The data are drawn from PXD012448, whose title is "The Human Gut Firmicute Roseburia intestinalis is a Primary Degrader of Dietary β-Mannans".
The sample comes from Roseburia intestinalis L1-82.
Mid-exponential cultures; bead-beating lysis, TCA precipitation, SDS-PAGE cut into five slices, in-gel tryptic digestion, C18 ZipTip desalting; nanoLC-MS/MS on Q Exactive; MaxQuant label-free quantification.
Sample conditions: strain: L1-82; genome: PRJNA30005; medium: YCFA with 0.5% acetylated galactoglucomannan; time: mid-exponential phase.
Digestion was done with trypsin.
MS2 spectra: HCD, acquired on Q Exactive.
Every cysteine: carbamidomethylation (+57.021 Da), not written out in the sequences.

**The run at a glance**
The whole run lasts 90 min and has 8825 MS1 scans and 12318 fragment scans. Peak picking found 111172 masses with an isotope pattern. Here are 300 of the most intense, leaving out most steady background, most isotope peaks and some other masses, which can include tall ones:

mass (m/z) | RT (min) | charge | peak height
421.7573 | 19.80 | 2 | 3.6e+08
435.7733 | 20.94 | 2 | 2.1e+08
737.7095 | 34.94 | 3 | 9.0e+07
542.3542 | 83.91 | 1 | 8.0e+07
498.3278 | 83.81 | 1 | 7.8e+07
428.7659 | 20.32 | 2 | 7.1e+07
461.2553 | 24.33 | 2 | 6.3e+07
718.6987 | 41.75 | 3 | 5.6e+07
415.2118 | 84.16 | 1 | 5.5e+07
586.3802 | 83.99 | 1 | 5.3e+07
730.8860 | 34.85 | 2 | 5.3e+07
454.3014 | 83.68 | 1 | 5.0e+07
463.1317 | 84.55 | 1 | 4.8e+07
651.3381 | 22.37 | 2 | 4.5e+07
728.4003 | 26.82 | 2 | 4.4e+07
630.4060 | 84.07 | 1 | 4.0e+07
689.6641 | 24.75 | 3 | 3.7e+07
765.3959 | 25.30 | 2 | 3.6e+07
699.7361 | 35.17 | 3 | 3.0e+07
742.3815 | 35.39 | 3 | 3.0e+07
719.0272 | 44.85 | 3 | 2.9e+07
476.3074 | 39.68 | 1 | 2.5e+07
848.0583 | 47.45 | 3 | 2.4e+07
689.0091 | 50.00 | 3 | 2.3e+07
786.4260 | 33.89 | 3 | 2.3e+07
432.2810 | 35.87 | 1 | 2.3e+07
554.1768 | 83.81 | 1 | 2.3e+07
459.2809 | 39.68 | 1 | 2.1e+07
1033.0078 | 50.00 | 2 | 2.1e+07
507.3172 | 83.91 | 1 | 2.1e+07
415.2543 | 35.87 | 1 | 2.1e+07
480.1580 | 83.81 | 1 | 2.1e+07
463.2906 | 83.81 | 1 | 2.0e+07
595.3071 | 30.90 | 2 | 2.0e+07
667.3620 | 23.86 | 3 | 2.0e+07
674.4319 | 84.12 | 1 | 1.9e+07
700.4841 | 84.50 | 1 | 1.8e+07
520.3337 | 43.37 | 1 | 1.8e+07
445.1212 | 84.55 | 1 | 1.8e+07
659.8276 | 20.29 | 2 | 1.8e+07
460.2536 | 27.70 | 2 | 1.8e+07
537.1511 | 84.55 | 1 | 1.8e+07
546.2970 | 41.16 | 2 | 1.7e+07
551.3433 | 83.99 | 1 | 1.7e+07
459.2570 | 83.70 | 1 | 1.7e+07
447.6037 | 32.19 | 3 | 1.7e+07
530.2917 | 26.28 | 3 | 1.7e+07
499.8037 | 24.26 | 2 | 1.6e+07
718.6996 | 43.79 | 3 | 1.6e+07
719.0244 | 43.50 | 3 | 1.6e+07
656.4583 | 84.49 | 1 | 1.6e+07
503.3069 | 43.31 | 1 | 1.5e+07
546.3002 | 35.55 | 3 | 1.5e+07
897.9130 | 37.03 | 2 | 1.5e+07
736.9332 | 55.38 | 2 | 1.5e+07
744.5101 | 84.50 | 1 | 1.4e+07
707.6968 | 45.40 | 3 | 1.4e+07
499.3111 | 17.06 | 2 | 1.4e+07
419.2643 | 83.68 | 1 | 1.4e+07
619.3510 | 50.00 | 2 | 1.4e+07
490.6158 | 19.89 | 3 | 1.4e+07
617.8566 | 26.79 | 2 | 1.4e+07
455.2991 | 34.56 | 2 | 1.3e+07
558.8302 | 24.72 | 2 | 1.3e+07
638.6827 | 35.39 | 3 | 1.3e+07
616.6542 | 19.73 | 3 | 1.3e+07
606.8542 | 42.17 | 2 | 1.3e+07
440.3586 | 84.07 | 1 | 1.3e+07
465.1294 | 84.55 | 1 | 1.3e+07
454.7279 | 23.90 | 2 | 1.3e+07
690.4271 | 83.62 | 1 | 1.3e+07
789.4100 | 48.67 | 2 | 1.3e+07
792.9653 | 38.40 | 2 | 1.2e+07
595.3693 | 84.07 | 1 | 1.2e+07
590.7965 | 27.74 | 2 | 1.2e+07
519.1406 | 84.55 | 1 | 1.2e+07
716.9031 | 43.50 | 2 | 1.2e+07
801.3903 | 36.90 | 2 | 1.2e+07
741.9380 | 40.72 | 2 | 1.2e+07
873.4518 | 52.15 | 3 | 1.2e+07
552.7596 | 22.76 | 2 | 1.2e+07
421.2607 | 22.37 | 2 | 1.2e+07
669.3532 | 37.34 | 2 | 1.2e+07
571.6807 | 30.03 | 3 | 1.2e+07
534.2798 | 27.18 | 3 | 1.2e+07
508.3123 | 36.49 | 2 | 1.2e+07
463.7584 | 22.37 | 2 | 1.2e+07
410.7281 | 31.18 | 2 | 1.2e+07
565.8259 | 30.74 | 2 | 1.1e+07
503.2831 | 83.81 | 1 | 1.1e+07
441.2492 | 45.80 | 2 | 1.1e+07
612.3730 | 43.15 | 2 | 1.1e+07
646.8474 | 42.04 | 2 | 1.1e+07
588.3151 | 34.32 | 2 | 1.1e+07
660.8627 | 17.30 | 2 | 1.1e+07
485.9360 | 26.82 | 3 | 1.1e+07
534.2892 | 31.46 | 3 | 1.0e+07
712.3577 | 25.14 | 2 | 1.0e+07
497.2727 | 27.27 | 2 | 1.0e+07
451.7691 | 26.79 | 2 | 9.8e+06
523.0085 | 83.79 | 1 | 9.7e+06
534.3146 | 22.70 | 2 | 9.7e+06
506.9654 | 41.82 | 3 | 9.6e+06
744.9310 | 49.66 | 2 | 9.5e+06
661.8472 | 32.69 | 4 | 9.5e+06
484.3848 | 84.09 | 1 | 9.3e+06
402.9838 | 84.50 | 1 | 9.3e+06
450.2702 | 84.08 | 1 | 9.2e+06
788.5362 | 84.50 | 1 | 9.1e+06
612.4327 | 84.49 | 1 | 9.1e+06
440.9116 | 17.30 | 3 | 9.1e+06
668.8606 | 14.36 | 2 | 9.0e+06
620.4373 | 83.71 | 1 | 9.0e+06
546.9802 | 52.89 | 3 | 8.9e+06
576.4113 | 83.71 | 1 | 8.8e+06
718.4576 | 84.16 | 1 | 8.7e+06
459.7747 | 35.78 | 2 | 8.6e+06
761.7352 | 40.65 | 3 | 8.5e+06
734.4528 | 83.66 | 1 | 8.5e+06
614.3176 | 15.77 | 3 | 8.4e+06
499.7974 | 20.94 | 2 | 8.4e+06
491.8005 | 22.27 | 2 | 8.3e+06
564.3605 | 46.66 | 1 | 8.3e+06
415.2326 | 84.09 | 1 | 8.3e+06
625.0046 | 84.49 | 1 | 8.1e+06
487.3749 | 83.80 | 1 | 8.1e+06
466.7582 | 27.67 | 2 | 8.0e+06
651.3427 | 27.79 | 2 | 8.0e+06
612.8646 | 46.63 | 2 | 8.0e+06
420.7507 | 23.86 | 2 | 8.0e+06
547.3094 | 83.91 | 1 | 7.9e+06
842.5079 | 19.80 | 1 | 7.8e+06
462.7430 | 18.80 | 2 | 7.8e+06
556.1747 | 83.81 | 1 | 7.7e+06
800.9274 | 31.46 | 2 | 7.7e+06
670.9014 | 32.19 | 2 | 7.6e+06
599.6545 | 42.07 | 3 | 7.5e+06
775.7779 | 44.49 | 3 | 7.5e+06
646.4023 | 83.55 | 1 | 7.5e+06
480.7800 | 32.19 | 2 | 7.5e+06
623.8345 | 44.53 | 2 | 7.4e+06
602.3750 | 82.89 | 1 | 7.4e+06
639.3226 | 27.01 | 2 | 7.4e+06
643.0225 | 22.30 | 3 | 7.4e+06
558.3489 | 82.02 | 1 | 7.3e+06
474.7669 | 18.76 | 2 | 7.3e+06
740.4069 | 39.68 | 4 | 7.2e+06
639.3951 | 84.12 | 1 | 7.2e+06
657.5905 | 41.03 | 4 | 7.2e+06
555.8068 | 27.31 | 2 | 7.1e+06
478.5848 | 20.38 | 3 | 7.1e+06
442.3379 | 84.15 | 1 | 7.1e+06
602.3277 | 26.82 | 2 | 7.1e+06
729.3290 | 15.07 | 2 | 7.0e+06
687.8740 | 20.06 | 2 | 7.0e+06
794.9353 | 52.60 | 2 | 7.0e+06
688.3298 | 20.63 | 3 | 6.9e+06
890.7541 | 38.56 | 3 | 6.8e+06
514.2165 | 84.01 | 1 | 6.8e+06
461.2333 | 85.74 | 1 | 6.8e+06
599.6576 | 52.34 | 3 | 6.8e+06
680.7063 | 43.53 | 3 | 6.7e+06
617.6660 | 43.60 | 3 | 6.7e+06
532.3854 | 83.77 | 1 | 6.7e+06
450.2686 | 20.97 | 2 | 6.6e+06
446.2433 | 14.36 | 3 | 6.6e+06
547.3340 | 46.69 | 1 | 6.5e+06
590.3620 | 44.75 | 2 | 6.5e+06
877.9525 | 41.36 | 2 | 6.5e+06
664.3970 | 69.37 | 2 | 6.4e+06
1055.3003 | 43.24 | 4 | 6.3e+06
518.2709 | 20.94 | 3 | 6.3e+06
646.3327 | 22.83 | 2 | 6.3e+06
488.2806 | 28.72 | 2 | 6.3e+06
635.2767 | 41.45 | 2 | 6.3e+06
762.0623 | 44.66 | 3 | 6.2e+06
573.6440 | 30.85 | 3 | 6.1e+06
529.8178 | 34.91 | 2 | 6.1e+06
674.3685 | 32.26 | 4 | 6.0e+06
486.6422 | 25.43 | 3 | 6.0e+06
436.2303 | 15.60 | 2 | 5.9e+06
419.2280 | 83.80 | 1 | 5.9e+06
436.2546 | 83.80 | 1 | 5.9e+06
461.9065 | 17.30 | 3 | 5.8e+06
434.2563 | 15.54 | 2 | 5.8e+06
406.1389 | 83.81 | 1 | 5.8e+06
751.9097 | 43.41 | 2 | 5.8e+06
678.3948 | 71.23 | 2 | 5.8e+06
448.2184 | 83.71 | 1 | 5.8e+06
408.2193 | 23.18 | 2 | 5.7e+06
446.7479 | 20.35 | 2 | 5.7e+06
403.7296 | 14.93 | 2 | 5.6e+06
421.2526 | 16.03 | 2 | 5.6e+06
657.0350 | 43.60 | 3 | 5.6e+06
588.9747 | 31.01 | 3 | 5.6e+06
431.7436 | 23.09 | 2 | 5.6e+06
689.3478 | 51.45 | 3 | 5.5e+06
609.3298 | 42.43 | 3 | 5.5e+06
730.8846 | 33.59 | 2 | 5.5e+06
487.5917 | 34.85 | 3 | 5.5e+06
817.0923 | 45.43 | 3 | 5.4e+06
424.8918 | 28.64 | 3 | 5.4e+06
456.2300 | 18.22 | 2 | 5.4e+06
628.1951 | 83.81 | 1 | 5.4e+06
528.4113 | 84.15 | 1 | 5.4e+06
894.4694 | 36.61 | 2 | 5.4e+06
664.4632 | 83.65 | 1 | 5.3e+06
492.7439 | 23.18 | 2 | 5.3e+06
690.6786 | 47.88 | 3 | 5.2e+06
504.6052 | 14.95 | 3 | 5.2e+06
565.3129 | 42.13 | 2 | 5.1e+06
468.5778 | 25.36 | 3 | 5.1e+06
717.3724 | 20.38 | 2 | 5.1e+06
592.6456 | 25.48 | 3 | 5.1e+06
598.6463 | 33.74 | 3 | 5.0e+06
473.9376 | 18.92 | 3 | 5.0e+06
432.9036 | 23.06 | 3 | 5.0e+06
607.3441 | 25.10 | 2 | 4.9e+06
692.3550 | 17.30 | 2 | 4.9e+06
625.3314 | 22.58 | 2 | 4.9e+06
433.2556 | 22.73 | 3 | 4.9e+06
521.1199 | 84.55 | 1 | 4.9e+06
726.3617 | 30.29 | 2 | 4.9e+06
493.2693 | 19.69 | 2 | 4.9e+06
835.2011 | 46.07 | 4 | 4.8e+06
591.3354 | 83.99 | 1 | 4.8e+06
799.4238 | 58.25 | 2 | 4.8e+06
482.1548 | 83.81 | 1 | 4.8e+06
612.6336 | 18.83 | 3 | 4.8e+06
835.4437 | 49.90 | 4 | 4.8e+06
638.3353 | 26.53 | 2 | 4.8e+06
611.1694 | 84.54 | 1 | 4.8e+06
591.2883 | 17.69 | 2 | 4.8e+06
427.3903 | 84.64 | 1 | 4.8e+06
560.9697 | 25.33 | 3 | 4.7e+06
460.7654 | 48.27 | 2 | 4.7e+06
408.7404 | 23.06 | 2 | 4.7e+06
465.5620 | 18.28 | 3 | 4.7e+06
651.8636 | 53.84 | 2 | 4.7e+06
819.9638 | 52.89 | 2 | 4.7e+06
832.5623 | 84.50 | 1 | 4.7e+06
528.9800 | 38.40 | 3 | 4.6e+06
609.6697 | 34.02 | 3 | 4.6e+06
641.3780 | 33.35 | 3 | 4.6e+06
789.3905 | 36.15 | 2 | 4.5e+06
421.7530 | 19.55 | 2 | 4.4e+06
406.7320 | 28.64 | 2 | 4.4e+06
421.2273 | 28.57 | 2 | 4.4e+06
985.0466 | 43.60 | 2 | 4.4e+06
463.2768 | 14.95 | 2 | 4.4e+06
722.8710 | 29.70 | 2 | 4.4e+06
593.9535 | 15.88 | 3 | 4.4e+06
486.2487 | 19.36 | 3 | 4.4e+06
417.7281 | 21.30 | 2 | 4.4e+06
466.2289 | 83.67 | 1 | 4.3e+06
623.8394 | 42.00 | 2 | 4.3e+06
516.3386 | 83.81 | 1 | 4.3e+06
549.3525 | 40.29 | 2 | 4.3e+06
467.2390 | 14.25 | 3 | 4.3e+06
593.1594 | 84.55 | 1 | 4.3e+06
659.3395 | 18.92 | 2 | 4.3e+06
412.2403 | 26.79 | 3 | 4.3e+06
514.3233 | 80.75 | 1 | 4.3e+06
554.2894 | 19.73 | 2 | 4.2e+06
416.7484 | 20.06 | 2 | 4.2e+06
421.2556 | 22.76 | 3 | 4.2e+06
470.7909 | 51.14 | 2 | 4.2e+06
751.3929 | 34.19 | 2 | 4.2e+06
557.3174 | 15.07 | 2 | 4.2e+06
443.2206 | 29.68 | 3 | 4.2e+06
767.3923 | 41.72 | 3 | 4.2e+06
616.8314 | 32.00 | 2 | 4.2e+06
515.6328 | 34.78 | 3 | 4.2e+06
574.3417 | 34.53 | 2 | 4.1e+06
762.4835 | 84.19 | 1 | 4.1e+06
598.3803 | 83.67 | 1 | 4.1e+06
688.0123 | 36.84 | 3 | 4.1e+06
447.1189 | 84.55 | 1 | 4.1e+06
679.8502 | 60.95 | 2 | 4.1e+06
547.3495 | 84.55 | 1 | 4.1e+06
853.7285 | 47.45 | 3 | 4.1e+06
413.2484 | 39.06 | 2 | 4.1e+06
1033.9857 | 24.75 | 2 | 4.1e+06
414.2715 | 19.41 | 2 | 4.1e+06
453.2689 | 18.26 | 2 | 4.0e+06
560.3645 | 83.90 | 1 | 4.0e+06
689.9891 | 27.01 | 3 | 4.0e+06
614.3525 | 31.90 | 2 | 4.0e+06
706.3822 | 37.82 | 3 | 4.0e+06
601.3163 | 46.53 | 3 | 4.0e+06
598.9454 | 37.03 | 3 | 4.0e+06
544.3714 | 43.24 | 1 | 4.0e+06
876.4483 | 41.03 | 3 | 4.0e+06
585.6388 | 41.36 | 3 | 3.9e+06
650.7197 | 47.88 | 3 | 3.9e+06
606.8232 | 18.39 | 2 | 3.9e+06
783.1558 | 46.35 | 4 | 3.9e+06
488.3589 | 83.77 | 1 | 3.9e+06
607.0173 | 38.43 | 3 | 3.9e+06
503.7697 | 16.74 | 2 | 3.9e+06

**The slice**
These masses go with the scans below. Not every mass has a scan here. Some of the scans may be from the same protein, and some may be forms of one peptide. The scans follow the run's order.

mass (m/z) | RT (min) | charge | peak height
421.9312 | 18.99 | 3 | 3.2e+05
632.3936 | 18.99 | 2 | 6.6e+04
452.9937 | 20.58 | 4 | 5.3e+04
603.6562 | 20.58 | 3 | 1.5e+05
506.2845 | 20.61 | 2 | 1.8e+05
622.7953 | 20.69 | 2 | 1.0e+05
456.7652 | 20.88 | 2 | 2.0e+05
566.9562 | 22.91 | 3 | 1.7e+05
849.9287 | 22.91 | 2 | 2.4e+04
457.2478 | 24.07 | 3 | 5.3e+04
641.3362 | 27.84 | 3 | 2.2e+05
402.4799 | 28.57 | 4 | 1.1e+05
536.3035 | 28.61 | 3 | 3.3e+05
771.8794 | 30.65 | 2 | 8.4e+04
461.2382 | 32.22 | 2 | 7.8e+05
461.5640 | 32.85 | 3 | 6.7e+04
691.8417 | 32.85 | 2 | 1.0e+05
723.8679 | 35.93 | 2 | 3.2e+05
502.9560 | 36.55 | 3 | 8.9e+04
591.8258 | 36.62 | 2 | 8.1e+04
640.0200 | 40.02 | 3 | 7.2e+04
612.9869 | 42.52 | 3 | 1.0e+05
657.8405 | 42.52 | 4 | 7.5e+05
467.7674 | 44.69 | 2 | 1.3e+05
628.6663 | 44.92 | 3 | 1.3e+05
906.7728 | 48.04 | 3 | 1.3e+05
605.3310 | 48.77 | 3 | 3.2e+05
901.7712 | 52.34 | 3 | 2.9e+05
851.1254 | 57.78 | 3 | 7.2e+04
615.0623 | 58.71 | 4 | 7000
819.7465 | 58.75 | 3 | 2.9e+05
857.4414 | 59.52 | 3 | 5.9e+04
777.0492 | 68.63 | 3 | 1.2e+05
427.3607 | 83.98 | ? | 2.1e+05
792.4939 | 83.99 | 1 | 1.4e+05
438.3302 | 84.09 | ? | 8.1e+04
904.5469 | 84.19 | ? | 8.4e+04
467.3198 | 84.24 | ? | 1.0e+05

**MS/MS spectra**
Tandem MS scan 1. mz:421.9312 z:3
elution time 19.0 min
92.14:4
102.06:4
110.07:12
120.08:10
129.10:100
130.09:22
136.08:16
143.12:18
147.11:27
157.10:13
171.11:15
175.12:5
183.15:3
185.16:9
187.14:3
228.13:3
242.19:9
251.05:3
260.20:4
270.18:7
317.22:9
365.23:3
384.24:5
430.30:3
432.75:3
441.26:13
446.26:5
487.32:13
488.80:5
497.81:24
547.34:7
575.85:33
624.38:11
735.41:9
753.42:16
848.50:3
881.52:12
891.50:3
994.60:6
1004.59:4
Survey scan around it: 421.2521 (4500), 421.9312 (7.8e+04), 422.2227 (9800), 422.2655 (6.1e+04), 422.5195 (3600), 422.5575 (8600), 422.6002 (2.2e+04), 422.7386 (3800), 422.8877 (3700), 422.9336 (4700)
Fragment assignments: y1-18 129.10, y11(2+) 575.85, y1 147.11, y9(2+) 497.81, y1-17 130.09, a2 143.12, y7 753.42, b2 171.11, y8(2+) 441.26, y5 487.32, GV internal 157.10, y8 881.52, immonium H 110.07, y6 624.38, a3 242.19, y7-18 735.41, y3 317.22, b3 270.18, y10(2+) 547.34, y9 994.60, y9-18(2+) 488.80, y11(3+) 384.24, b10 1004.59, y2 260.20, immonium E 102.06, y10(3+) 365.23, y8-17(2+) 432.75, GLG internal 228.13, y4 430.30
Best candidate: LGVLKEHGLGLK (prob. 99%)

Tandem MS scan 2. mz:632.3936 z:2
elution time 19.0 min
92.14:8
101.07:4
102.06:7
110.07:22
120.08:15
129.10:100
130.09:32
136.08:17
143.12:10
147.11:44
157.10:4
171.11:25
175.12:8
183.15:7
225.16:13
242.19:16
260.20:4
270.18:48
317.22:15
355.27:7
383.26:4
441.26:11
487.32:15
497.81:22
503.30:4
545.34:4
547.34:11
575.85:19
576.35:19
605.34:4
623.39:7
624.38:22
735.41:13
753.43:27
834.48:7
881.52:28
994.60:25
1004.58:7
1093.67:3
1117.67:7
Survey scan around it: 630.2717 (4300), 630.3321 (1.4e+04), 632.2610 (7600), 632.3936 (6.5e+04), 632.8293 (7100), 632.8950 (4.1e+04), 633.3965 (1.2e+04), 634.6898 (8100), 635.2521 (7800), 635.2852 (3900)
The same neutral mass as scan 1, at another charge and at about the same time. Shared peaks include that scan's y6, y7, y8, y8(2+), y9, y9(2+), y10(2+) and y11(2+).
Fragment assignments: y1-18 129.10, b3 270.18, y1 147.11, y1-17 130.09, y8 881.52, y7 753.43, y9 994.60, b2 171.11, y9(2+) 497.81, immonium H 110.07, y6 624.38, y11(2+) isotope 576.35, y11(2+) 575.85, a3 242.19, y5 487.32, y3 317.22, y7-18 735.41, y8(2+) 441.26, y10(2+) 547.34, a2 143.12, a4 355.27, b8 834.48, b10 1004.58, p-18(2+) 623.39, immonium E 102.06, b11 1117.67, GV internal 157.10, y2 260.20, b4 383.26, y10 1093.67
Best candidate: LGVLKEHGLGLK (prob. 99%)

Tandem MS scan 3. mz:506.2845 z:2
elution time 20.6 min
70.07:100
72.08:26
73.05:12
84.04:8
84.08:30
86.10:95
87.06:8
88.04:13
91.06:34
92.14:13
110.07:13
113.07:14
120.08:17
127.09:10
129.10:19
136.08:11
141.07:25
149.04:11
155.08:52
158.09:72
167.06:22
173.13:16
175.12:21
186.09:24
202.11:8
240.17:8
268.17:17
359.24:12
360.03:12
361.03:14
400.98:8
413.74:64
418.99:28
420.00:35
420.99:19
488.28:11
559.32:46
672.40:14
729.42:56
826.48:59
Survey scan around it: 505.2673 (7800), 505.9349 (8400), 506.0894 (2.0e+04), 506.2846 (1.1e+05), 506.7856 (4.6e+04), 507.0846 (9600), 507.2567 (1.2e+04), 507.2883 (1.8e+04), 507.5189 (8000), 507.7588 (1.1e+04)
Fragment assignments: immonium P 70.07, immonium L/I 86.10, a2 158.09, y8(2+) 413.74, y8 826.48, y7 729.42, PG internal 155.08, y5 559.32, b2 186.09, y1 175.12, PGI internal 268.17, y6 672.40, y3 359.24, y4 488.28, PG-28 internal 127.09, a1 87.06, immonium E-18 84.04
Best candidate: NAPGIAEAIR (prob. 99%)

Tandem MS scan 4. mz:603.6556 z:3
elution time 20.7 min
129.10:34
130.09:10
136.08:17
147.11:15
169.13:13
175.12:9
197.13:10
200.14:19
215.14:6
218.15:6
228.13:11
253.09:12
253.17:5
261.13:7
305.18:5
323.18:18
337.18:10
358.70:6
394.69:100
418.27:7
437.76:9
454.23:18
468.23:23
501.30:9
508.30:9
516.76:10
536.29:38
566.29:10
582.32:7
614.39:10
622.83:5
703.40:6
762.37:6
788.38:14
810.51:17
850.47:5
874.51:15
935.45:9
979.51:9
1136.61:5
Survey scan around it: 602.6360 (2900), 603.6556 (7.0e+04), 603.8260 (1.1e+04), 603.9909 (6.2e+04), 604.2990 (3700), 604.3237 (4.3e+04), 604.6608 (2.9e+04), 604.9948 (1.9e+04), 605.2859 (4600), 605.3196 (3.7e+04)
Fragment assignments: b6(2+) 394.69, b4 536.29, y1-18 129.10, b7(2+) 468.23, y2-18 200.14, y8-64 810.51, y8 874.51, y1 147.11, b6 788.38, PV-28 internal 169.13, HD internal 253.09, b8(2+) 516.76, b9(2+) 566.29, b5(2+) 337.18, y1-17 130.09, PV internal 197.13, y6-64 614.39, a4 508.30, y5-64 501.30, b7 935.45, y8(2+) 437.76, p-64(3+) 582.32, y4 418.27, IM[+15.9949] internal 261.13, y2 218.15, y3 305.18, b10(2+) 622.83, b2-17 253.17, y10 1136.61
Best candidate: LREHHDFPVIM[+15.9949]LSAK (prob. 99%)

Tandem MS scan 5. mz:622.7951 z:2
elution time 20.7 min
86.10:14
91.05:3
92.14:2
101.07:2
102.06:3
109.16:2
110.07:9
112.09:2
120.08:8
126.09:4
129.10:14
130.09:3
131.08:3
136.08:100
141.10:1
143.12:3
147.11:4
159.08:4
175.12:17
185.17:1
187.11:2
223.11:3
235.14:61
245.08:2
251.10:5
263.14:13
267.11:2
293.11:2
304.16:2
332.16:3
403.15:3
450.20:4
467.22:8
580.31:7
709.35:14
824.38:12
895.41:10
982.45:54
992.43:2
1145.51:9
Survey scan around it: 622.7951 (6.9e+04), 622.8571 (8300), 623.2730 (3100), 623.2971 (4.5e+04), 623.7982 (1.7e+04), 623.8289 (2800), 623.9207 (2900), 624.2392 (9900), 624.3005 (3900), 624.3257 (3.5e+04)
Fragment assignments: immonium Y 136.08, a2 235.14, y8 982.45, y1 175.12, y5 709.35, immonium L/I 86.10, b2 263.14, y6 824.38, y7 895.41, y9 1145.51, y3 467.22, y4 580.31, YS internal 251.10, y3-17 450.20, SA internal 159.08, b3-18 332.16, SADE internal 403.15, YS-28 internal 223.11, SA-28 internal 131.08, immonium E 102.06, DE internal 245.08, immonium R-17 112.09, y2 304.16, YE internal 293.11
Best candidate: VYSADEIYER (prob. 99%)

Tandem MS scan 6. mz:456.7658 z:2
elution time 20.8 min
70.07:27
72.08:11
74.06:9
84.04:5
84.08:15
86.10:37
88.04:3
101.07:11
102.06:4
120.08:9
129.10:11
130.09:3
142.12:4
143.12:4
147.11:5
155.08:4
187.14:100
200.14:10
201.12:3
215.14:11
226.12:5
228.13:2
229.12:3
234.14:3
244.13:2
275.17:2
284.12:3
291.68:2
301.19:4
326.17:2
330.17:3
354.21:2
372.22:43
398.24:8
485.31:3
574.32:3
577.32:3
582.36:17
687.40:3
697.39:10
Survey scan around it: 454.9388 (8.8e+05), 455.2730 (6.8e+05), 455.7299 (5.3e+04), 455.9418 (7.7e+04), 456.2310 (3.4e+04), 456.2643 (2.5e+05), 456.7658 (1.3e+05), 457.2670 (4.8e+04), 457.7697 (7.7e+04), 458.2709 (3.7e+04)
Fragment assignments: a2 187.14, y4 372.22, immonium L/I 86.10, immonium P 70.07, y6 582.36, immonium K-17 84.08, b2 215.14, y1-18 129.10, y7 697.39, y2-18 200.14, a1 74.06, y1 147.11, PGA internal 226.12, PG internal 155.08, y1-17 130.09, ID internal 229.12, y5 485.31, b3 330.17, immonium D 88.04, y2-17 201.12, IDP internal 326.17, y6(2+) 291.68, y3 275.17, y4-18 354.21
Best candidate: TIDPLPGAK isolated at M+1 (prob. 99%)

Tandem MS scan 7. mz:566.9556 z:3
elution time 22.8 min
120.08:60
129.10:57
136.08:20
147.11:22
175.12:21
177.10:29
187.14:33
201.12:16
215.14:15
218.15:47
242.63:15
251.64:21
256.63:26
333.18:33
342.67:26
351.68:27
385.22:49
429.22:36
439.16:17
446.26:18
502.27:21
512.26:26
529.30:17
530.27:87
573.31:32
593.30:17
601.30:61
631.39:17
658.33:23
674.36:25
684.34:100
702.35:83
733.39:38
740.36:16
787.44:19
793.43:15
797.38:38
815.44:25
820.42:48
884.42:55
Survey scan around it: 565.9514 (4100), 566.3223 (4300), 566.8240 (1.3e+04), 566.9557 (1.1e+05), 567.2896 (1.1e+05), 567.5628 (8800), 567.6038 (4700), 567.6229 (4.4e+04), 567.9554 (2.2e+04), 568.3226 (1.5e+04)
Fragment assignments: b7-18 684.34, b5 530.27, b7 702.35, b6 601.30, immonium F 120.08, y1-18 129.10, y8 884.42, y8-64 820.42, y2 218.15, y7 797.38, y7-64 733.39, b4 429.22, y3 333.18, TL-28 internal 187.14, a6 573.31, b7(2+) 351.68, b5-18 512.26, b7-18(2+) 342.67, b5-18(2+) 256.63, a7 674.36, b8 815.44, y1 147.11, a5 502.27, a8 787.44, y4 446.26, y5 593.30, y5-64 529.30, SGFM[+15.9949] internal 439.16, y6 740.36, y2-17 201.12, TL internal 215.14
Best candidate: RGTNTATLSGFM[+15.9949]IDAK (prob. 99%)

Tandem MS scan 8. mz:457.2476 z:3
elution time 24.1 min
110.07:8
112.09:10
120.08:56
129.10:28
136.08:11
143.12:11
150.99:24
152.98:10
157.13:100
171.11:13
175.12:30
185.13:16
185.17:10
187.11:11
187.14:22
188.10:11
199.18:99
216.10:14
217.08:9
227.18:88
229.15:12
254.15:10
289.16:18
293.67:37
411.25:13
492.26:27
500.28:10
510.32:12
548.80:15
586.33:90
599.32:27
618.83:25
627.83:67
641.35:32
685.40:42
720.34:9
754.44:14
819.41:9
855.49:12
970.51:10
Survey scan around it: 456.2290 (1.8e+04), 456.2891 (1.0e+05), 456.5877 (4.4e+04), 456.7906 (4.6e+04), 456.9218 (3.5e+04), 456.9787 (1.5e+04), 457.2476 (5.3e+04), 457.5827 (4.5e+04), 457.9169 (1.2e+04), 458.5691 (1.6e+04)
Fragment assignments: a2 157.13, y5 641.35, y1 175.12, b2 185.13, y6 754.44, y3 411.25, y4 510.32, y7 855.49, y8 970.51, immonium R-17 112.09, immonium H 110.07
Best candidate: AINTDTIMVHVR (prob. 99%)

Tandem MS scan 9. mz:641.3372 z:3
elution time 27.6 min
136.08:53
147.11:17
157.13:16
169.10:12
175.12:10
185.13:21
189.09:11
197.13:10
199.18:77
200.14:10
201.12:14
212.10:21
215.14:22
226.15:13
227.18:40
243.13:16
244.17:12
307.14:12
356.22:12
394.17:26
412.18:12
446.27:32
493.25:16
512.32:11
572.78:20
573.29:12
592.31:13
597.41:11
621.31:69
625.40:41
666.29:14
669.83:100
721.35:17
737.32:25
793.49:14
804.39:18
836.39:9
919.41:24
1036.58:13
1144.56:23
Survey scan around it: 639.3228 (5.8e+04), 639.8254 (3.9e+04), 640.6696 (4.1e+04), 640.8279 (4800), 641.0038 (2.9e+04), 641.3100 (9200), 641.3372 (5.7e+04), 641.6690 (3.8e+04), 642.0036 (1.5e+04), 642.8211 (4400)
Fragment assignments: immonium Y 136.08, b5 625.40, y3 394.17, y6 721.35, y1 147.11, y4 493.25, b7 793.49, y5 592.31, b9 1036.58, PAEN internal 412.18, y2 307.14, EIL internal 356.22, a5 597.41, b4 512.32
Best candidate: IREILPAENYEVVSCK isolated at M+2 (prob. 99%)

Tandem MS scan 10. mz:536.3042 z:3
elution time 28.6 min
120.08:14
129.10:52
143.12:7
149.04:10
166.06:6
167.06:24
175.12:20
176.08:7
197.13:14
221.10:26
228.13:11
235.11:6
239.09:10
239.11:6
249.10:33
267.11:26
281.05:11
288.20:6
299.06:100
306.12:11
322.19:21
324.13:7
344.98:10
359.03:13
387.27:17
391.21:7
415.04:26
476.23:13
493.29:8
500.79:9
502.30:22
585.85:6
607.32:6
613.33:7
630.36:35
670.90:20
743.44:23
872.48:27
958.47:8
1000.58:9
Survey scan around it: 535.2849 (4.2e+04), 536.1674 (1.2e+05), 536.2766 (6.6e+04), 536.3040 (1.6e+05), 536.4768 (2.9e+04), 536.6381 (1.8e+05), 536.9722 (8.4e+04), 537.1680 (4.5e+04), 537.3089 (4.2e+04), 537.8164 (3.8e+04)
Fragment assignments: y5 630.36, b2-18 249.10, y7 872.48, b2 267.11, y6 743.44, y4 502.30, y12(2+) 670.90, y1 175.12, y3 387.27, b5-18 476.23, GLG internal 228.13, b3-18 306.12, y8 1000.58, y8(2+) 500.79, y13(3+) 493.29, y5-17 613.33, b3 324.13, y2 288.20, y10(2+) 585.85, a2 239.11, b6 607.32
Best candidate: EHGLGLKEIQDVIR (prob. 99%)

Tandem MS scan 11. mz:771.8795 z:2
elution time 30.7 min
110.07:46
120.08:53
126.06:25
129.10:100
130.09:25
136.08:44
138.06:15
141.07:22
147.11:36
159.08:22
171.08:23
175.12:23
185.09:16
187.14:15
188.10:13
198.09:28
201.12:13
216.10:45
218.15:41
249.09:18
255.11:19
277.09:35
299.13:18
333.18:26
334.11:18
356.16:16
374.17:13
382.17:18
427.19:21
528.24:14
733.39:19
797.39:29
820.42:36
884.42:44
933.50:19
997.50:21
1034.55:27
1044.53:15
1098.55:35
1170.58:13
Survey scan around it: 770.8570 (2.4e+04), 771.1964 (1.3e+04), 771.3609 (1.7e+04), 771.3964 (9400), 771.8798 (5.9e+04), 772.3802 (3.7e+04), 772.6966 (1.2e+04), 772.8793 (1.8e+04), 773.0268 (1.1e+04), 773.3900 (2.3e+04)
Compared with scan 7, the neutral mass is about 156.10 Da lighter. The peaks in common include scan 7's y1, y2, y3, y7 and y8. Shifted by that mass: scan 7's b5 to 374.17 (b4 here).
Fragment assignments: y1-18 129.10, immonium F 120.08, TN internal 216.10, y8 884.42, y2 218.15, y8-64 820.42, y1 147.11, y10 1098.55, y7 797.39, TN-18 internal 198.09, y10-64 1034.55, y3 333.18, y1-17 130.09, b2 159.08, b2-18 141.07, y9 997.50, b5-18 427.19, y7-64 733.39, y9-64 933.50, b3-18 255.11, b4-18 356.16, b6-18 528.24, b4 374.17, TN-28 internal 188.10, y2-17 201.12
Best candidate: GTNTATLSGFM[+15.9949]IDAK (prob. 99%)

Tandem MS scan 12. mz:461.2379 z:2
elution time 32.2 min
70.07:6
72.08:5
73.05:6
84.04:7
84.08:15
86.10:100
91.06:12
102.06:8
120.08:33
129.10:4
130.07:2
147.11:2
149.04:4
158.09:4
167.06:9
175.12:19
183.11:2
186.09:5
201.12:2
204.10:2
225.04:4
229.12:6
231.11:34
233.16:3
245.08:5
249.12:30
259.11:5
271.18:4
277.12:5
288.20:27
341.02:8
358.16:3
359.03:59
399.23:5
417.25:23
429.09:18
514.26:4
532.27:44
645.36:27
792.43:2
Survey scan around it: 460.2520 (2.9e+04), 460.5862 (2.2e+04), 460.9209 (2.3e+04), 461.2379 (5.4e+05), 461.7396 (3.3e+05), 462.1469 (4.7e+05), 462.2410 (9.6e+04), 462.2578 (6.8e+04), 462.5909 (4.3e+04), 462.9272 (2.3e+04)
Fragment assignments: immonium L/I 86.10, y4 532.27, immonium F 120.08, a2 249.12, y2 288.20, y5 645.36, y3 417.25, y1 175.12, a1 102.06, immonium E-18 84.04, LD internal 229.12, b2-18 259.11, DE internal 245.08, b2 277.12, y3-18 399.23, y1-17 158.09, y2-17 271.18, y4-18 514.26, LDE internal 358.16, LD-28 internal 201.12, y6 792.43
Best candidate: EFLDELR (prob. 99%)

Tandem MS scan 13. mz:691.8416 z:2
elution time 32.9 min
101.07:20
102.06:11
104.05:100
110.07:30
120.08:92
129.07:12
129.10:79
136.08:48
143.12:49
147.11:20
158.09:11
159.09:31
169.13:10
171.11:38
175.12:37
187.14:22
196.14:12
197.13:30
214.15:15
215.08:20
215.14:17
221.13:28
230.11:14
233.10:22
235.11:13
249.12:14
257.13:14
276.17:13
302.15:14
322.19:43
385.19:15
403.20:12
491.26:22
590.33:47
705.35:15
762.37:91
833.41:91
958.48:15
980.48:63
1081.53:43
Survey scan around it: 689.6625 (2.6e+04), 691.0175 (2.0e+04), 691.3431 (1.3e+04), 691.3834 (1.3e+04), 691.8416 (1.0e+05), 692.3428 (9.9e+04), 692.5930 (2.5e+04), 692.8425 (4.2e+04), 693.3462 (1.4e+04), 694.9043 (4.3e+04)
Fragment assignments: immonium M 104.05, immonium F 120.08, y8 833.41, y7 762.37, y9 980.48, a2 143.12, y5 590.33, y10 1081.53, b2 171.11, y1 175.12, TF-28 internal 221.13, MT internal 233.10, y4 491.26, MT-18 internal 215.08, AG-28 internal 101.07, y6 705.35, b4-18 385.19, b3 302.15, TF internal 249.12, AG internal 129.07, b4 403.20, y1-17 158.09
Best candidate: GLMTFAGDVTTNR (prob. 99%)

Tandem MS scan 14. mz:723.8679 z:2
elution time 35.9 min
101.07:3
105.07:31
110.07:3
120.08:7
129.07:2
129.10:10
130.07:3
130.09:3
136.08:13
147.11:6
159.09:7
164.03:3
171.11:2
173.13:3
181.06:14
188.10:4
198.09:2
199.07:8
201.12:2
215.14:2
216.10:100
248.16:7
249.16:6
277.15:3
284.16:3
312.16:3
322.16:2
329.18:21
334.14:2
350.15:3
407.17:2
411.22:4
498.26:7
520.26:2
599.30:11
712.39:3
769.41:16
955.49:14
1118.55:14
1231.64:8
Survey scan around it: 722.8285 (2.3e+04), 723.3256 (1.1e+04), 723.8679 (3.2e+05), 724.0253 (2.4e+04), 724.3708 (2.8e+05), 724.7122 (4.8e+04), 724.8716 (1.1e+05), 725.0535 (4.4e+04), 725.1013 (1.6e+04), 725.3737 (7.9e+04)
Fragment assignments: b2 216.10, b3 329.18, y7 769.41, y9 1118.55, y8 955.49, immonium Y 136.08, y5 599.30, y1-18 129.10, y10 1231.64, b2-17 199.07, y4 498.26, immonium W 159.09, y2 248.16, y1 147.11, IY-28 internal 249.16, a2 188.10, y3 411.22, b3-17 312.16, YW internal 350.15, immonium Q 101.07, y1-17 130.09, y6 712.39, IY internal 277.15, IT internal 215.14, YWG internal 407.17, b2-18 198.09, YW-28 internal 322.16, IYWG internal 520.26, GI internal 171.11
Best candidate: SQIYWGITSYTK (prob. 99%)

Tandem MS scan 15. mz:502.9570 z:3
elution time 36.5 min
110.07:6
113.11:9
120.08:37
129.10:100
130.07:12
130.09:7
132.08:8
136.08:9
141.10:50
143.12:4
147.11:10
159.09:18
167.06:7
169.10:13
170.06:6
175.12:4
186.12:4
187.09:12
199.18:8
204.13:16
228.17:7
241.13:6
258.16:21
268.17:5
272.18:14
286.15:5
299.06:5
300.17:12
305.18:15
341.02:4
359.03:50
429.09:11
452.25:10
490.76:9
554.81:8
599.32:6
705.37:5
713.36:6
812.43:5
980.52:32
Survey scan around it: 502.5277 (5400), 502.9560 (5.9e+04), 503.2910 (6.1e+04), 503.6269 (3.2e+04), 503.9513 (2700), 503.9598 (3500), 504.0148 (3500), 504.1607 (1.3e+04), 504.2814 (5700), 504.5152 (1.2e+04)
Fragment assignments: y1-18 129.10, immonium F 120.08, y9 980.52, immonium W 159.09, y2 204.13, y3 305.18, a2 272.18, b2 300.17, y1 147.11, y4 452.25, y9(2+) 490.76, y10(2+) 554.81, y1-17 130.09, y5 599.32, y6 713.36, y7 812.43, PAV internal 268.17, y2-18 186.12
Best candidate: IWVKPAVNFFTGK (prob. 98%)

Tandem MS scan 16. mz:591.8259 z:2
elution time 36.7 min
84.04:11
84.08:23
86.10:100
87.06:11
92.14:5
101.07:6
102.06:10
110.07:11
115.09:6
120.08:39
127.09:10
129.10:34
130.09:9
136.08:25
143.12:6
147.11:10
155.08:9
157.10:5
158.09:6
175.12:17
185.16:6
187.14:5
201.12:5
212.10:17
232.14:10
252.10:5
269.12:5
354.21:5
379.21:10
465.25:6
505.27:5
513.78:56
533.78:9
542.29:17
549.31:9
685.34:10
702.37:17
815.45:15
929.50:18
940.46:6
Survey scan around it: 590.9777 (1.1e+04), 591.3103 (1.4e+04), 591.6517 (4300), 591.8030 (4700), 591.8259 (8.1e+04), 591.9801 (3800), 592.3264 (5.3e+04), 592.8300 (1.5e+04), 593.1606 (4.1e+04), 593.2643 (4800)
Fragment assignments: none made
Best candidate: not identified

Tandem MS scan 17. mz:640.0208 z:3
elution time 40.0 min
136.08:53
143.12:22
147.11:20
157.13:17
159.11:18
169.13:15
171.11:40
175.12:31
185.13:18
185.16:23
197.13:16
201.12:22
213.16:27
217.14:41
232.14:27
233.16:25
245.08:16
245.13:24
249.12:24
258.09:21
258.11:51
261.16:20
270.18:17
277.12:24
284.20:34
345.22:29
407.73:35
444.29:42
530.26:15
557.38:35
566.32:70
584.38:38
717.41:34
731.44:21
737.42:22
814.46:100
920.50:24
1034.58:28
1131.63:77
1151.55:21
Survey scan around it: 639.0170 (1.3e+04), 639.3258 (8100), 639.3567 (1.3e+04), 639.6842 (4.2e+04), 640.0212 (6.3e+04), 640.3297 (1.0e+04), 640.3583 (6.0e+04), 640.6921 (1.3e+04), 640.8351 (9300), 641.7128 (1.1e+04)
Fragment assignments: y7 814.46, y4 444.29, b6 584.38, y5 557.38, y7(2+) 407.73, y6 717.41, y1 175.12, y3 345.22, y2 232.14, b7 731.44, VIG internal 270.18
Best candidate: KALSALFEDQPCIVIGR isolated at M+1 (prob. 90%)

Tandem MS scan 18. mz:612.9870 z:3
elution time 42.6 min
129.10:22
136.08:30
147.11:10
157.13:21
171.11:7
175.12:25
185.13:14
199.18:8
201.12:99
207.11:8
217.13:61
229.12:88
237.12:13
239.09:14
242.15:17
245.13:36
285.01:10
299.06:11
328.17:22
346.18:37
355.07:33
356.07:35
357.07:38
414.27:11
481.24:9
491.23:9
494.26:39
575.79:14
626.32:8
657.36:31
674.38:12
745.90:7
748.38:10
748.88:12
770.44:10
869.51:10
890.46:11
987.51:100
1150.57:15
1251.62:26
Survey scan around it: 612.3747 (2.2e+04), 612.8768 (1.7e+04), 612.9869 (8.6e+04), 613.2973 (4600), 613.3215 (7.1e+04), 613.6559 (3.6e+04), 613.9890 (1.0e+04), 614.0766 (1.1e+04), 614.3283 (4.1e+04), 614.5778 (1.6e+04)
Fragment assignments: y8 987.51, a2 201.12, b2 229.12, PF-28 internal 217.13, y8(2+) 494.26, PFT internal 346.18, PF internal 245.13, y5-17 657.36, immonium Y 136.08, y10 1251.62, y1 175.12, PFT-18 internal 328.17, y9 1150.57, y9(2+) 575.79, y5 674.38, y12(2+) isotope 748.88, y7 890.46, y12(2+) 748.38, y10(2+) 626.32
Best candidate: DLIPFTYPTDEELKR (prob. 99%)

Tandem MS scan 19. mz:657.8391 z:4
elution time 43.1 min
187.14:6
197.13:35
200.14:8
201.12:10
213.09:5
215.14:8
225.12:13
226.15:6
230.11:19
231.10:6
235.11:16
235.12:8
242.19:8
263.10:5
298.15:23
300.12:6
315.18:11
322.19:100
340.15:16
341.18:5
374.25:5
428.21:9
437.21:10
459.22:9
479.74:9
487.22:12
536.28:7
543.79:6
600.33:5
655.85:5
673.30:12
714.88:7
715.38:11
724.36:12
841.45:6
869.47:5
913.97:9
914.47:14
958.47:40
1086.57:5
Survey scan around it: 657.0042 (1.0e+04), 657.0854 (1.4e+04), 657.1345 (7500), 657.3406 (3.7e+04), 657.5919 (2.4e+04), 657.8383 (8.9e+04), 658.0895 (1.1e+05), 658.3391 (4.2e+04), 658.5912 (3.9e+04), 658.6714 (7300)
Fragment assignments: none made
Best candidate: no reliable match

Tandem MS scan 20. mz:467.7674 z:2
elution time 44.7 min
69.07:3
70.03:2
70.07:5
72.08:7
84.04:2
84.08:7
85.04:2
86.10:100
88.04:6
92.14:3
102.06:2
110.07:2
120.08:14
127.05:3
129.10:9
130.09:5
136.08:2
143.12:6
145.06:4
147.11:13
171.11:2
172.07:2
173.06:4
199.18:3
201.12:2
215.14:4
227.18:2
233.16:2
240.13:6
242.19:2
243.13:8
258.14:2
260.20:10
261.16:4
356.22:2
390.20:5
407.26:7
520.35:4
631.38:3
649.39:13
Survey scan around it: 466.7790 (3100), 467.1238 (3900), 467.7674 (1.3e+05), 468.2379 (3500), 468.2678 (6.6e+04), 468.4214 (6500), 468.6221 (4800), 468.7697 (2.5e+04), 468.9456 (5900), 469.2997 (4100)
Fragment assignments: immonium L/I 86.10, immonium F 120.08, y1 147.11, y5 649.39, y2 260.20, y1-18 129.10, IE internal 243.13, y3 407.26, immonium K-17 84.08, a1 88.04, GI-28 internal 143.12, y1-17 130.09, EIF internal 390.20, b2 173.06, IF internal 261.16, y4 520.35, a2 145.06, IE-28 internal 215.14, y5-18 631.38, immonium E 102.06, IF-28 internal 233.16, a3 258.14, y2-18 242.19, immonium E-18 84.04, GI internal 171.11, IEI internal 356.22
Best candidate: DGIEIFLK (prob. 99%)

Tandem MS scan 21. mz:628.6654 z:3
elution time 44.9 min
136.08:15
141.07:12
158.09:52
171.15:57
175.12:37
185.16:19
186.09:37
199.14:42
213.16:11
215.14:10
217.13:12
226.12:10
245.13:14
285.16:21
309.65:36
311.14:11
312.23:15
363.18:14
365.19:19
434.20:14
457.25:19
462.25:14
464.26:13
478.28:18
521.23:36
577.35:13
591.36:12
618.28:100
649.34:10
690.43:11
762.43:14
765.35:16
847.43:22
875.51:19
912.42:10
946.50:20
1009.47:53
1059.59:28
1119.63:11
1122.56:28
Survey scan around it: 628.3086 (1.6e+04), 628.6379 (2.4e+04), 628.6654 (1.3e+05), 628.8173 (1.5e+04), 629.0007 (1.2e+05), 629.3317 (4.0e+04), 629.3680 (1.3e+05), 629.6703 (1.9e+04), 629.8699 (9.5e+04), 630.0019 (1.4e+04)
Fragment assignments: y6 618.28, y9 1009.47, a2 158.09, b2 186.09, y1 175.12, y6(2+) 309.65, y5 521.23, y10 1122.56, b3 285.16, b9 875.51, GGIH internal 365.19, y7 765.35, y4 434.20, PF internal 245.13, b8 762.43, PF-28 internal 217.13, b11 1119.63, b7 649.34, y8 912.42
Best candidate: NAVGGIHILPFFPSSGDR (prob. 99%)

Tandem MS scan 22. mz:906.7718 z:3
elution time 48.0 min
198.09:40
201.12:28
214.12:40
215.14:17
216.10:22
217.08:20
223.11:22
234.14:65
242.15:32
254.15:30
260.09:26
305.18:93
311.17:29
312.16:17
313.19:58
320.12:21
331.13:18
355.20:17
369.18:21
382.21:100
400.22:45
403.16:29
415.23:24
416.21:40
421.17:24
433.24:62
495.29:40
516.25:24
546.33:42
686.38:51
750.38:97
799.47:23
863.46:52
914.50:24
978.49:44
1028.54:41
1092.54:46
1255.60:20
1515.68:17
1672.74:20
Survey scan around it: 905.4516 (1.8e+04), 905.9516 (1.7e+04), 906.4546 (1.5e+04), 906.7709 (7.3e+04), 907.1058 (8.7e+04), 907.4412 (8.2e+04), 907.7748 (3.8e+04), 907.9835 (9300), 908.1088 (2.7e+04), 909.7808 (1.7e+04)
Fragment assignments: b4-18 382.21, y7 750.38, y3 305.18, y2 234.14, y4 433.24, b3 313.19, y8 863.46, y7-64 686.38, y10 1092.54, b4 400.22, y9 978.49, y5 546.33, b10-18 1028.54, b5-18 495.29, y4-17 416.21, QS-18 internal 198.09, LQ internal 242.15, SI internal 201.12, SGD internal 260.09, y9-64 914.50, y4-18 415.23, GFDT internal 421.17, y8-64 799.47, QS internal 216.10, GFD internal 320.12, DT internal 217.08, y11 1255.60, y16 1672.74, ASGD internal 331.13, TI internal 215.14
Best candidate: ALQSIGFDTIASGDSYNDLGM[+15.9949]IQASK (prob. 90%)

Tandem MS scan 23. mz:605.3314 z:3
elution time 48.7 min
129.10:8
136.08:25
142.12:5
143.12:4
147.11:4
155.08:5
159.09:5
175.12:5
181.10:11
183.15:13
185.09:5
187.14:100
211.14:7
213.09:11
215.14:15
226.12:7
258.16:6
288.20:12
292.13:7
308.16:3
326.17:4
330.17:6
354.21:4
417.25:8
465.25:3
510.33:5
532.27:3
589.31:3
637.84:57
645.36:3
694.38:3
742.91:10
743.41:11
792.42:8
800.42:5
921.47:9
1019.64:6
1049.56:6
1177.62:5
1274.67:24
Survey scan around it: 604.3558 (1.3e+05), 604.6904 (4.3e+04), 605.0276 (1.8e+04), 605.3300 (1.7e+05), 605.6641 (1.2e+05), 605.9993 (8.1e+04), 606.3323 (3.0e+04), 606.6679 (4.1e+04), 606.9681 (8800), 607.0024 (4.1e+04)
Compared with scan 12, the neutral mass is about 892.51 Da heavier. The peaks in common include scan 12's y1, y2, y3, y4, y5 and y6.
Fragment assignments: a2 187.14, y11(2+) 637.84, y11 1274.67, b2 215.14, PL-28 internal 183.15, y2 288.20, DP internal 213.09, y13(2+) isotope 743.41, y13(2+) 742.91, y7 921.47, y6 792.42, y3 417.25, PL internal 211.14, PGA internal 226.12, b3 330.17, y8 1049.56, DP-28 internal 185.09, y14(2+) 800.42, y1 175.12, y10 1177.62, PG internal 155.08, IDP internal 326.17, PGAK internal 354.21, y5 645.36, y4 532.27, y10(2+) 589.31, b7 694.38
Best candidate: TIDPLPGAKEFLDELR (prob. 99%)

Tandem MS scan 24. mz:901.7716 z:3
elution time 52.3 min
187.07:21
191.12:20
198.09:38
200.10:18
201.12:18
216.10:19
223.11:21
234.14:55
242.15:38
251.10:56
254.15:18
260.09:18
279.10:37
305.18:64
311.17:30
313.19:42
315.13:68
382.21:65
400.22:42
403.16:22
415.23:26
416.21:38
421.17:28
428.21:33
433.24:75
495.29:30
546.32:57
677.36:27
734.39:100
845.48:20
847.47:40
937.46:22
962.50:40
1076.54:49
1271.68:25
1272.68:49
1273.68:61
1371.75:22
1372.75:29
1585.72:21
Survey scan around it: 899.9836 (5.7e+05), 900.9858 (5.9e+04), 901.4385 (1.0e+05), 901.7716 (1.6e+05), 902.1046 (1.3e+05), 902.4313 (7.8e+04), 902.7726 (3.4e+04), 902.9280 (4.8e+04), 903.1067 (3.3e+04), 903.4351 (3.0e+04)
Fragment assignments: y7 734.39, y4 433.24, b4-18 382.21, y3 305.18, y5 546.32, SY internal 251.10, y2 234.14, y10 1076.54, b4 400.22, b3 313.19, y9 962.50, y8 847.47, y4-17 416.21, QS-18 internal 198.09, LQ internal 242.15, b5-18 495.29, GFDT internal 421.17, y6 677.36, y4-18 415.23, SY-28 internal 223.11, y15 1585.72, QS internal 216.10, SI internal 201.12, QA internal 200.10, SGD internal 260.09
Best candidate: ALQSIGFDTIASGDSYNDLGMIQASK isolated at M+1 (prob. 90%)

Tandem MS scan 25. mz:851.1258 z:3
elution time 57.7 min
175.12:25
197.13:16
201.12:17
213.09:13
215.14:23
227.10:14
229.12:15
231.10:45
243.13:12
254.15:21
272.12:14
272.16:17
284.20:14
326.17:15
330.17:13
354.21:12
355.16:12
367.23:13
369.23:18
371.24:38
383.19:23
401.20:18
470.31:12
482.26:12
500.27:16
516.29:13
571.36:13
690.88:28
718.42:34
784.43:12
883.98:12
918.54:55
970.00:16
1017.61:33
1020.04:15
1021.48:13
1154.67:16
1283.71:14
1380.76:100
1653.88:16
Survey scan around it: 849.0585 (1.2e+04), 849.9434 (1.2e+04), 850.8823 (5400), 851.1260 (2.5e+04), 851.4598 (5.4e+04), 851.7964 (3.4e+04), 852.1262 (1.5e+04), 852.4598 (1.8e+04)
Fragment assignments: y12 1380.76, y8 918.54, TE internal 231.10, y3 371.24, y6 718.42, y9 1017.61, y12(2+) 690.88, y1 175.12, LT internal 215.14, GLT-18 internal 254.15, GLTE internal 401.20, GLT internal 272.16, IS internal 201.12, y10 1154.67, y14 1653.88, y17(2+) 970.00, VP internal 197.13, EV internal 229.12, PE internal 227.10, VGD internal 272.12, y11 1283.71, b3 284.20, y5 571.36, TEV internal 330.17, TE-18 internal 213.09, b4-18 367.23, y4 470.31, y15(2+) 883.98, y3-17 354.21
Best candidate: IGLTEVGDISWPEHVSIFTVPVR (prob. 99%)

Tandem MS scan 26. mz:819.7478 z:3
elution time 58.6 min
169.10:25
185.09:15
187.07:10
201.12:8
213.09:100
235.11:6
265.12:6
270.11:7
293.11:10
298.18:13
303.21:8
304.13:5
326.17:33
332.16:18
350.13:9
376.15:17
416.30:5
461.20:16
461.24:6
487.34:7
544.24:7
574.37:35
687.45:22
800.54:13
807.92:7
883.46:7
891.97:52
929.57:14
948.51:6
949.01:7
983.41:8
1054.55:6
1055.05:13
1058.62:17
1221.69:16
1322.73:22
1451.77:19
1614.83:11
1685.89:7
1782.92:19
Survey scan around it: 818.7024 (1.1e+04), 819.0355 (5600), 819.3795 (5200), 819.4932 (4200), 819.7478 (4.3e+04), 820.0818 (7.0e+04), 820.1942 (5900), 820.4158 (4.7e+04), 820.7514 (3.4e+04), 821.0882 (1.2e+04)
Fragment assignments: PD internal 213.09, y15(2+) 891.97, y5 574.37, PDI internal 326.17, PA internal 169.10, y6 687.45, y11 1322.73, y15 1782.92, y12 1451.77, PAY internal 332.16, y9 1058.62, DYP internal 376.15, y10 1221.69, PAYE internal 461.20, PD-28 internal 185.09, y8 929.57, y18(2+) isotope 1055.05, y7 800.54, y13 1614.83, b2 187.07, YE internal 293.11, b3 350.13, y2 303.21, LS internal 201.12, y16(2+) isotope 949.01, y13(2+) 807.92, y14 1685.89, y4 487.34, y15-17(2+) 883.46, TY internal 265.12, AY internal 235.11, y18(2+) 1054.55, y16(2+) 948.51, y3 416.30
Best candidate: ADYPDIPAYETYEELLSAIRK (prob. 99%)

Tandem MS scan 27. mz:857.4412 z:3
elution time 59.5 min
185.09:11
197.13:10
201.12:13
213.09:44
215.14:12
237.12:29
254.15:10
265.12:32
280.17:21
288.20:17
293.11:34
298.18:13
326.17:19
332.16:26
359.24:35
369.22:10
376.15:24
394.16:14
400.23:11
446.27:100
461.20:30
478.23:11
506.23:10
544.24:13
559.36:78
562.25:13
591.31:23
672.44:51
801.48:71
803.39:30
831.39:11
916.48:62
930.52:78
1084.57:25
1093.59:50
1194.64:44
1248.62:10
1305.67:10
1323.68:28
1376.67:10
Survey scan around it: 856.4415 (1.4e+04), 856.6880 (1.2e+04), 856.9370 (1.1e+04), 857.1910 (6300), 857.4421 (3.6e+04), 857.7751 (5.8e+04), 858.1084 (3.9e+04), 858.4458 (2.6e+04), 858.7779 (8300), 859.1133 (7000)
Fragment assignments: y4 446.27, y8 930.52, y5 559.36, y7 801.48, b8 916.48, y6 672.44, y9 1093.59, y10 1194.64, PD internal 213.09, y3 359.24, YE internal 293.11, TY internal 265.12, PAYE internal 461.20, b7 803.39, TY-28 internal 237.12, y11 1323.68, PAY internal 332.16, b10 1084.57, DYP internal 376.15, b5 591.31, PDI internal 326.17, y2 288.20, YET internal 394.16, LS internal 201.12, PAYET internal 562.25, KADY internal 478.23, PD-28 internal 185.09, b12 1376.67, y11-18 1305.67
Best candidate: IKADYPDIPAYETYEELLSAIR (prob. 99%)

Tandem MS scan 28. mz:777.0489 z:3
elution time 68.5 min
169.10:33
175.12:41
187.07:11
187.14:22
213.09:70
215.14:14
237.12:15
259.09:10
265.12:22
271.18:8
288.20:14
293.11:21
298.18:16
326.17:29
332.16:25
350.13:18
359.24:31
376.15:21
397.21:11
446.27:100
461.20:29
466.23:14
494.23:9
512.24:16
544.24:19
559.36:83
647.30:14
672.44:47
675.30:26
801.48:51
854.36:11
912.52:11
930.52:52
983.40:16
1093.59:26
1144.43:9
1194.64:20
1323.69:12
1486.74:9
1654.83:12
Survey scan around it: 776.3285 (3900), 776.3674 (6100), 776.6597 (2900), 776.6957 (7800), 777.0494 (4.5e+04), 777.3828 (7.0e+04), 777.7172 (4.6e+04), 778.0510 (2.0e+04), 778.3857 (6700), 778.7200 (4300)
Relative to scan 26, this peptide measures about 128.10 Da lighter. Shared peaks include scan 26's b2 and b3. Shifted by that mass: scan 26's y2 to 175.12 (y1 here), y3 to 288.20 (y2 here), y4 to 359.24 (y3 here), y5 to 446.27 (y4 here), y6 to 559.36 (y5 here).
Fragment assignments: y4 446.27, y5 559.36, PD internal 213.09, y8 930.52, y7 801.48, y6 672.44, y1 175.12, PA internal 169.10, y3 359.24, PDI internal 326.17, PAYE internal 461.20, y9 1093.59, b6 675.30, PAY internal 332.16, TY internal 265.12, DYP internal 376.15, YE internal 293.11, y10 1194.64, b3 350.13, TY-28 internal 237.12, a6 647.30, y2 288.20, y14 1654.83, y11 1323.69, y8-18 912.52, b2 187.07, DIPA internal 397.21, EE internal 259.09, y12 1486.74, y2-17 271.18
Best candidate: ADYPDIPAYETYEELLSAIR (prob. 99%)

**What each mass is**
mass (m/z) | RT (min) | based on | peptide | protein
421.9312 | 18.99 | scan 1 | LGVLKEHGLGLK | thrH
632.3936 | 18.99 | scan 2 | LGVLKEHGLGLK | thrH
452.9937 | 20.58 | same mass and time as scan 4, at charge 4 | LREHHDFPVIM[+15.9949]LSAK | Stage 0 sporulation protein A homolog (C7G8Z4)
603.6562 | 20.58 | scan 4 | LREHHDFPVIM[+15.9949]LSAK | Stage 0 sporulation protein A homolog (C7G8Z4)
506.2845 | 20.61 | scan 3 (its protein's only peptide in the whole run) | NAPGIAEAIR | mog (rests on one peptide)
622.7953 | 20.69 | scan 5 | VYSADEIYER | Stage 0 sporulation protein A homolog (C7G8Z4)
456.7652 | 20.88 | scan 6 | TIDPLPGAK isolated at M+1 | thrH
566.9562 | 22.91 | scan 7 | RGTNTATLSGFM[+15.9949]IDAK | Uncharacterized protein (C7GHT0)
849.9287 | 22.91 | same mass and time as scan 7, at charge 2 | RGTNTATLSGFM[+15.9949]IDAK | Uncharacterized protein (C7GHT0)
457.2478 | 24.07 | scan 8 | AINTDTIMVHVR | Stage 0 sporulation protein A homolog (C7G8Z4)
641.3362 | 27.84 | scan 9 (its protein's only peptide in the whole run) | IREILPAENYEVVSCK isolated at M+2 | mog (rests on one peptide)
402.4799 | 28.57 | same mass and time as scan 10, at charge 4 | EHGLGLKEIQDVIR | thrH
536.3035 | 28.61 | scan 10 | EHGLGLKEIQDVIR | thrH
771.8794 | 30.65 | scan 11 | GTNTATLSGFM[+15.9949]IDAK | Uncharacterized protein (C7GHT0)
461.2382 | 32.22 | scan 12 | EFLDELR | thrH
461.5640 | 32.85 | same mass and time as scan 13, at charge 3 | GLMTFAGDVTTNR | Uncharacterized protein (C7GHT0)
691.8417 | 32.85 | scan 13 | GLMTFAGDVTTNR | Uncharacterized protein (C7GHT0)
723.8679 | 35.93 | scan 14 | SQIYWGITSYTK | Uncharacterized protein (C7GHT0)
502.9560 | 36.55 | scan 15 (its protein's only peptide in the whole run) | IWVKPAVNFFTGK | Bacterial group 2 Ig-like protein (C7G831) (rests on one peptide)
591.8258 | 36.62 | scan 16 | unknown | -
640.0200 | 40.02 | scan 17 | KALSALFEDQPCIVIGR isolated at M+1 | Cytidylate kinase (C7G862)
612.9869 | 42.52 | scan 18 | DLIPFTYPTDEELKR | N-acetyl sugar amidotransferase (C7GBG6)
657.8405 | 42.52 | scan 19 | unknown | -
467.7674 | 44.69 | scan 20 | DGIEIFLK | Stage 0 sporulation protein A homolog (C7G8Z4)
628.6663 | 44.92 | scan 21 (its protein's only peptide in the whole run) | NAVGGIHILPFFPSSGDR | gtfA (rests on one peptide)
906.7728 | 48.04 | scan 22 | ALQSIGFDTIASGDSYNDLGM[+15.9949]IQASK | thrH
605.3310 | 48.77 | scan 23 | TIDPLPGAKEFLDELR | thrH
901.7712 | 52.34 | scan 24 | ALQSIGFDTIASGDSYNDLGMIQASK isolated at M+1 | thrH
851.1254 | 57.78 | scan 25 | IGLTEVGDISWPEHVSIFTVPVR | N-acetyl sugar amidotransferase (C7GBG6)
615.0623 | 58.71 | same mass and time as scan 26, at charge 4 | ADYPDIPAYETYEELLSAIRK | thrH
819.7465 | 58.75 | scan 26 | ADYPDIPAYETYEELLSAIRK | thrH
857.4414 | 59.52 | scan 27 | IKADYPDIPAYETYEELLSAIR | thrH
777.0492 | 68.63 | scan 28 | ADYPDIPAYETYEELLSAIR | thrH
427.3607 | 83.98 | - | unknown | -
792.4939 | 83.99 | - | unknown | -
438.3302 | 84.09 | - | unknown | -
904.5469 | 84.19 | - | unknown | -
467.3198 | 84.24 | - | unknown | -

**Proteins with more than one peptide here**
- Scans 1, 2, 6, 10, 12, 22, 23, 24, 26, 27 and 28: 9 peptides of phosphoserine phosphatase (thrH, C7GD59). These scans cover residues 47-81, 139-164 and 175-197 of its 201 residues.
- Scans 3 and 9: 2 peptides of Molybdenum cofactor synthesis domain protein (mog, C7GB17). These scans cover residues 29-44 and 94-103 of its 166 residues.
- Scans 4, 5, 8 and 20: 4 peptides of Stage 0 sporulation protein A homolog (phoP_1, C7G8Z4). These scans cover residues 17-24, 69-83, 179-188 and 194-205 of its 235 residues.
- Scans 7, 11, 13 and 14: 4 peptides of Uncharacterized protein (RIL182_02490, C7GHT0). These scans cover residues 94-118 and 144-159 of its 174 residues.
- Scans 18 and 25: 2 peptides of N-acetyl sugar amidotransferase (ROSINTL182_07250, C7GBG6). These scans cover residues 142-164 and 225-239 of its 400 residues.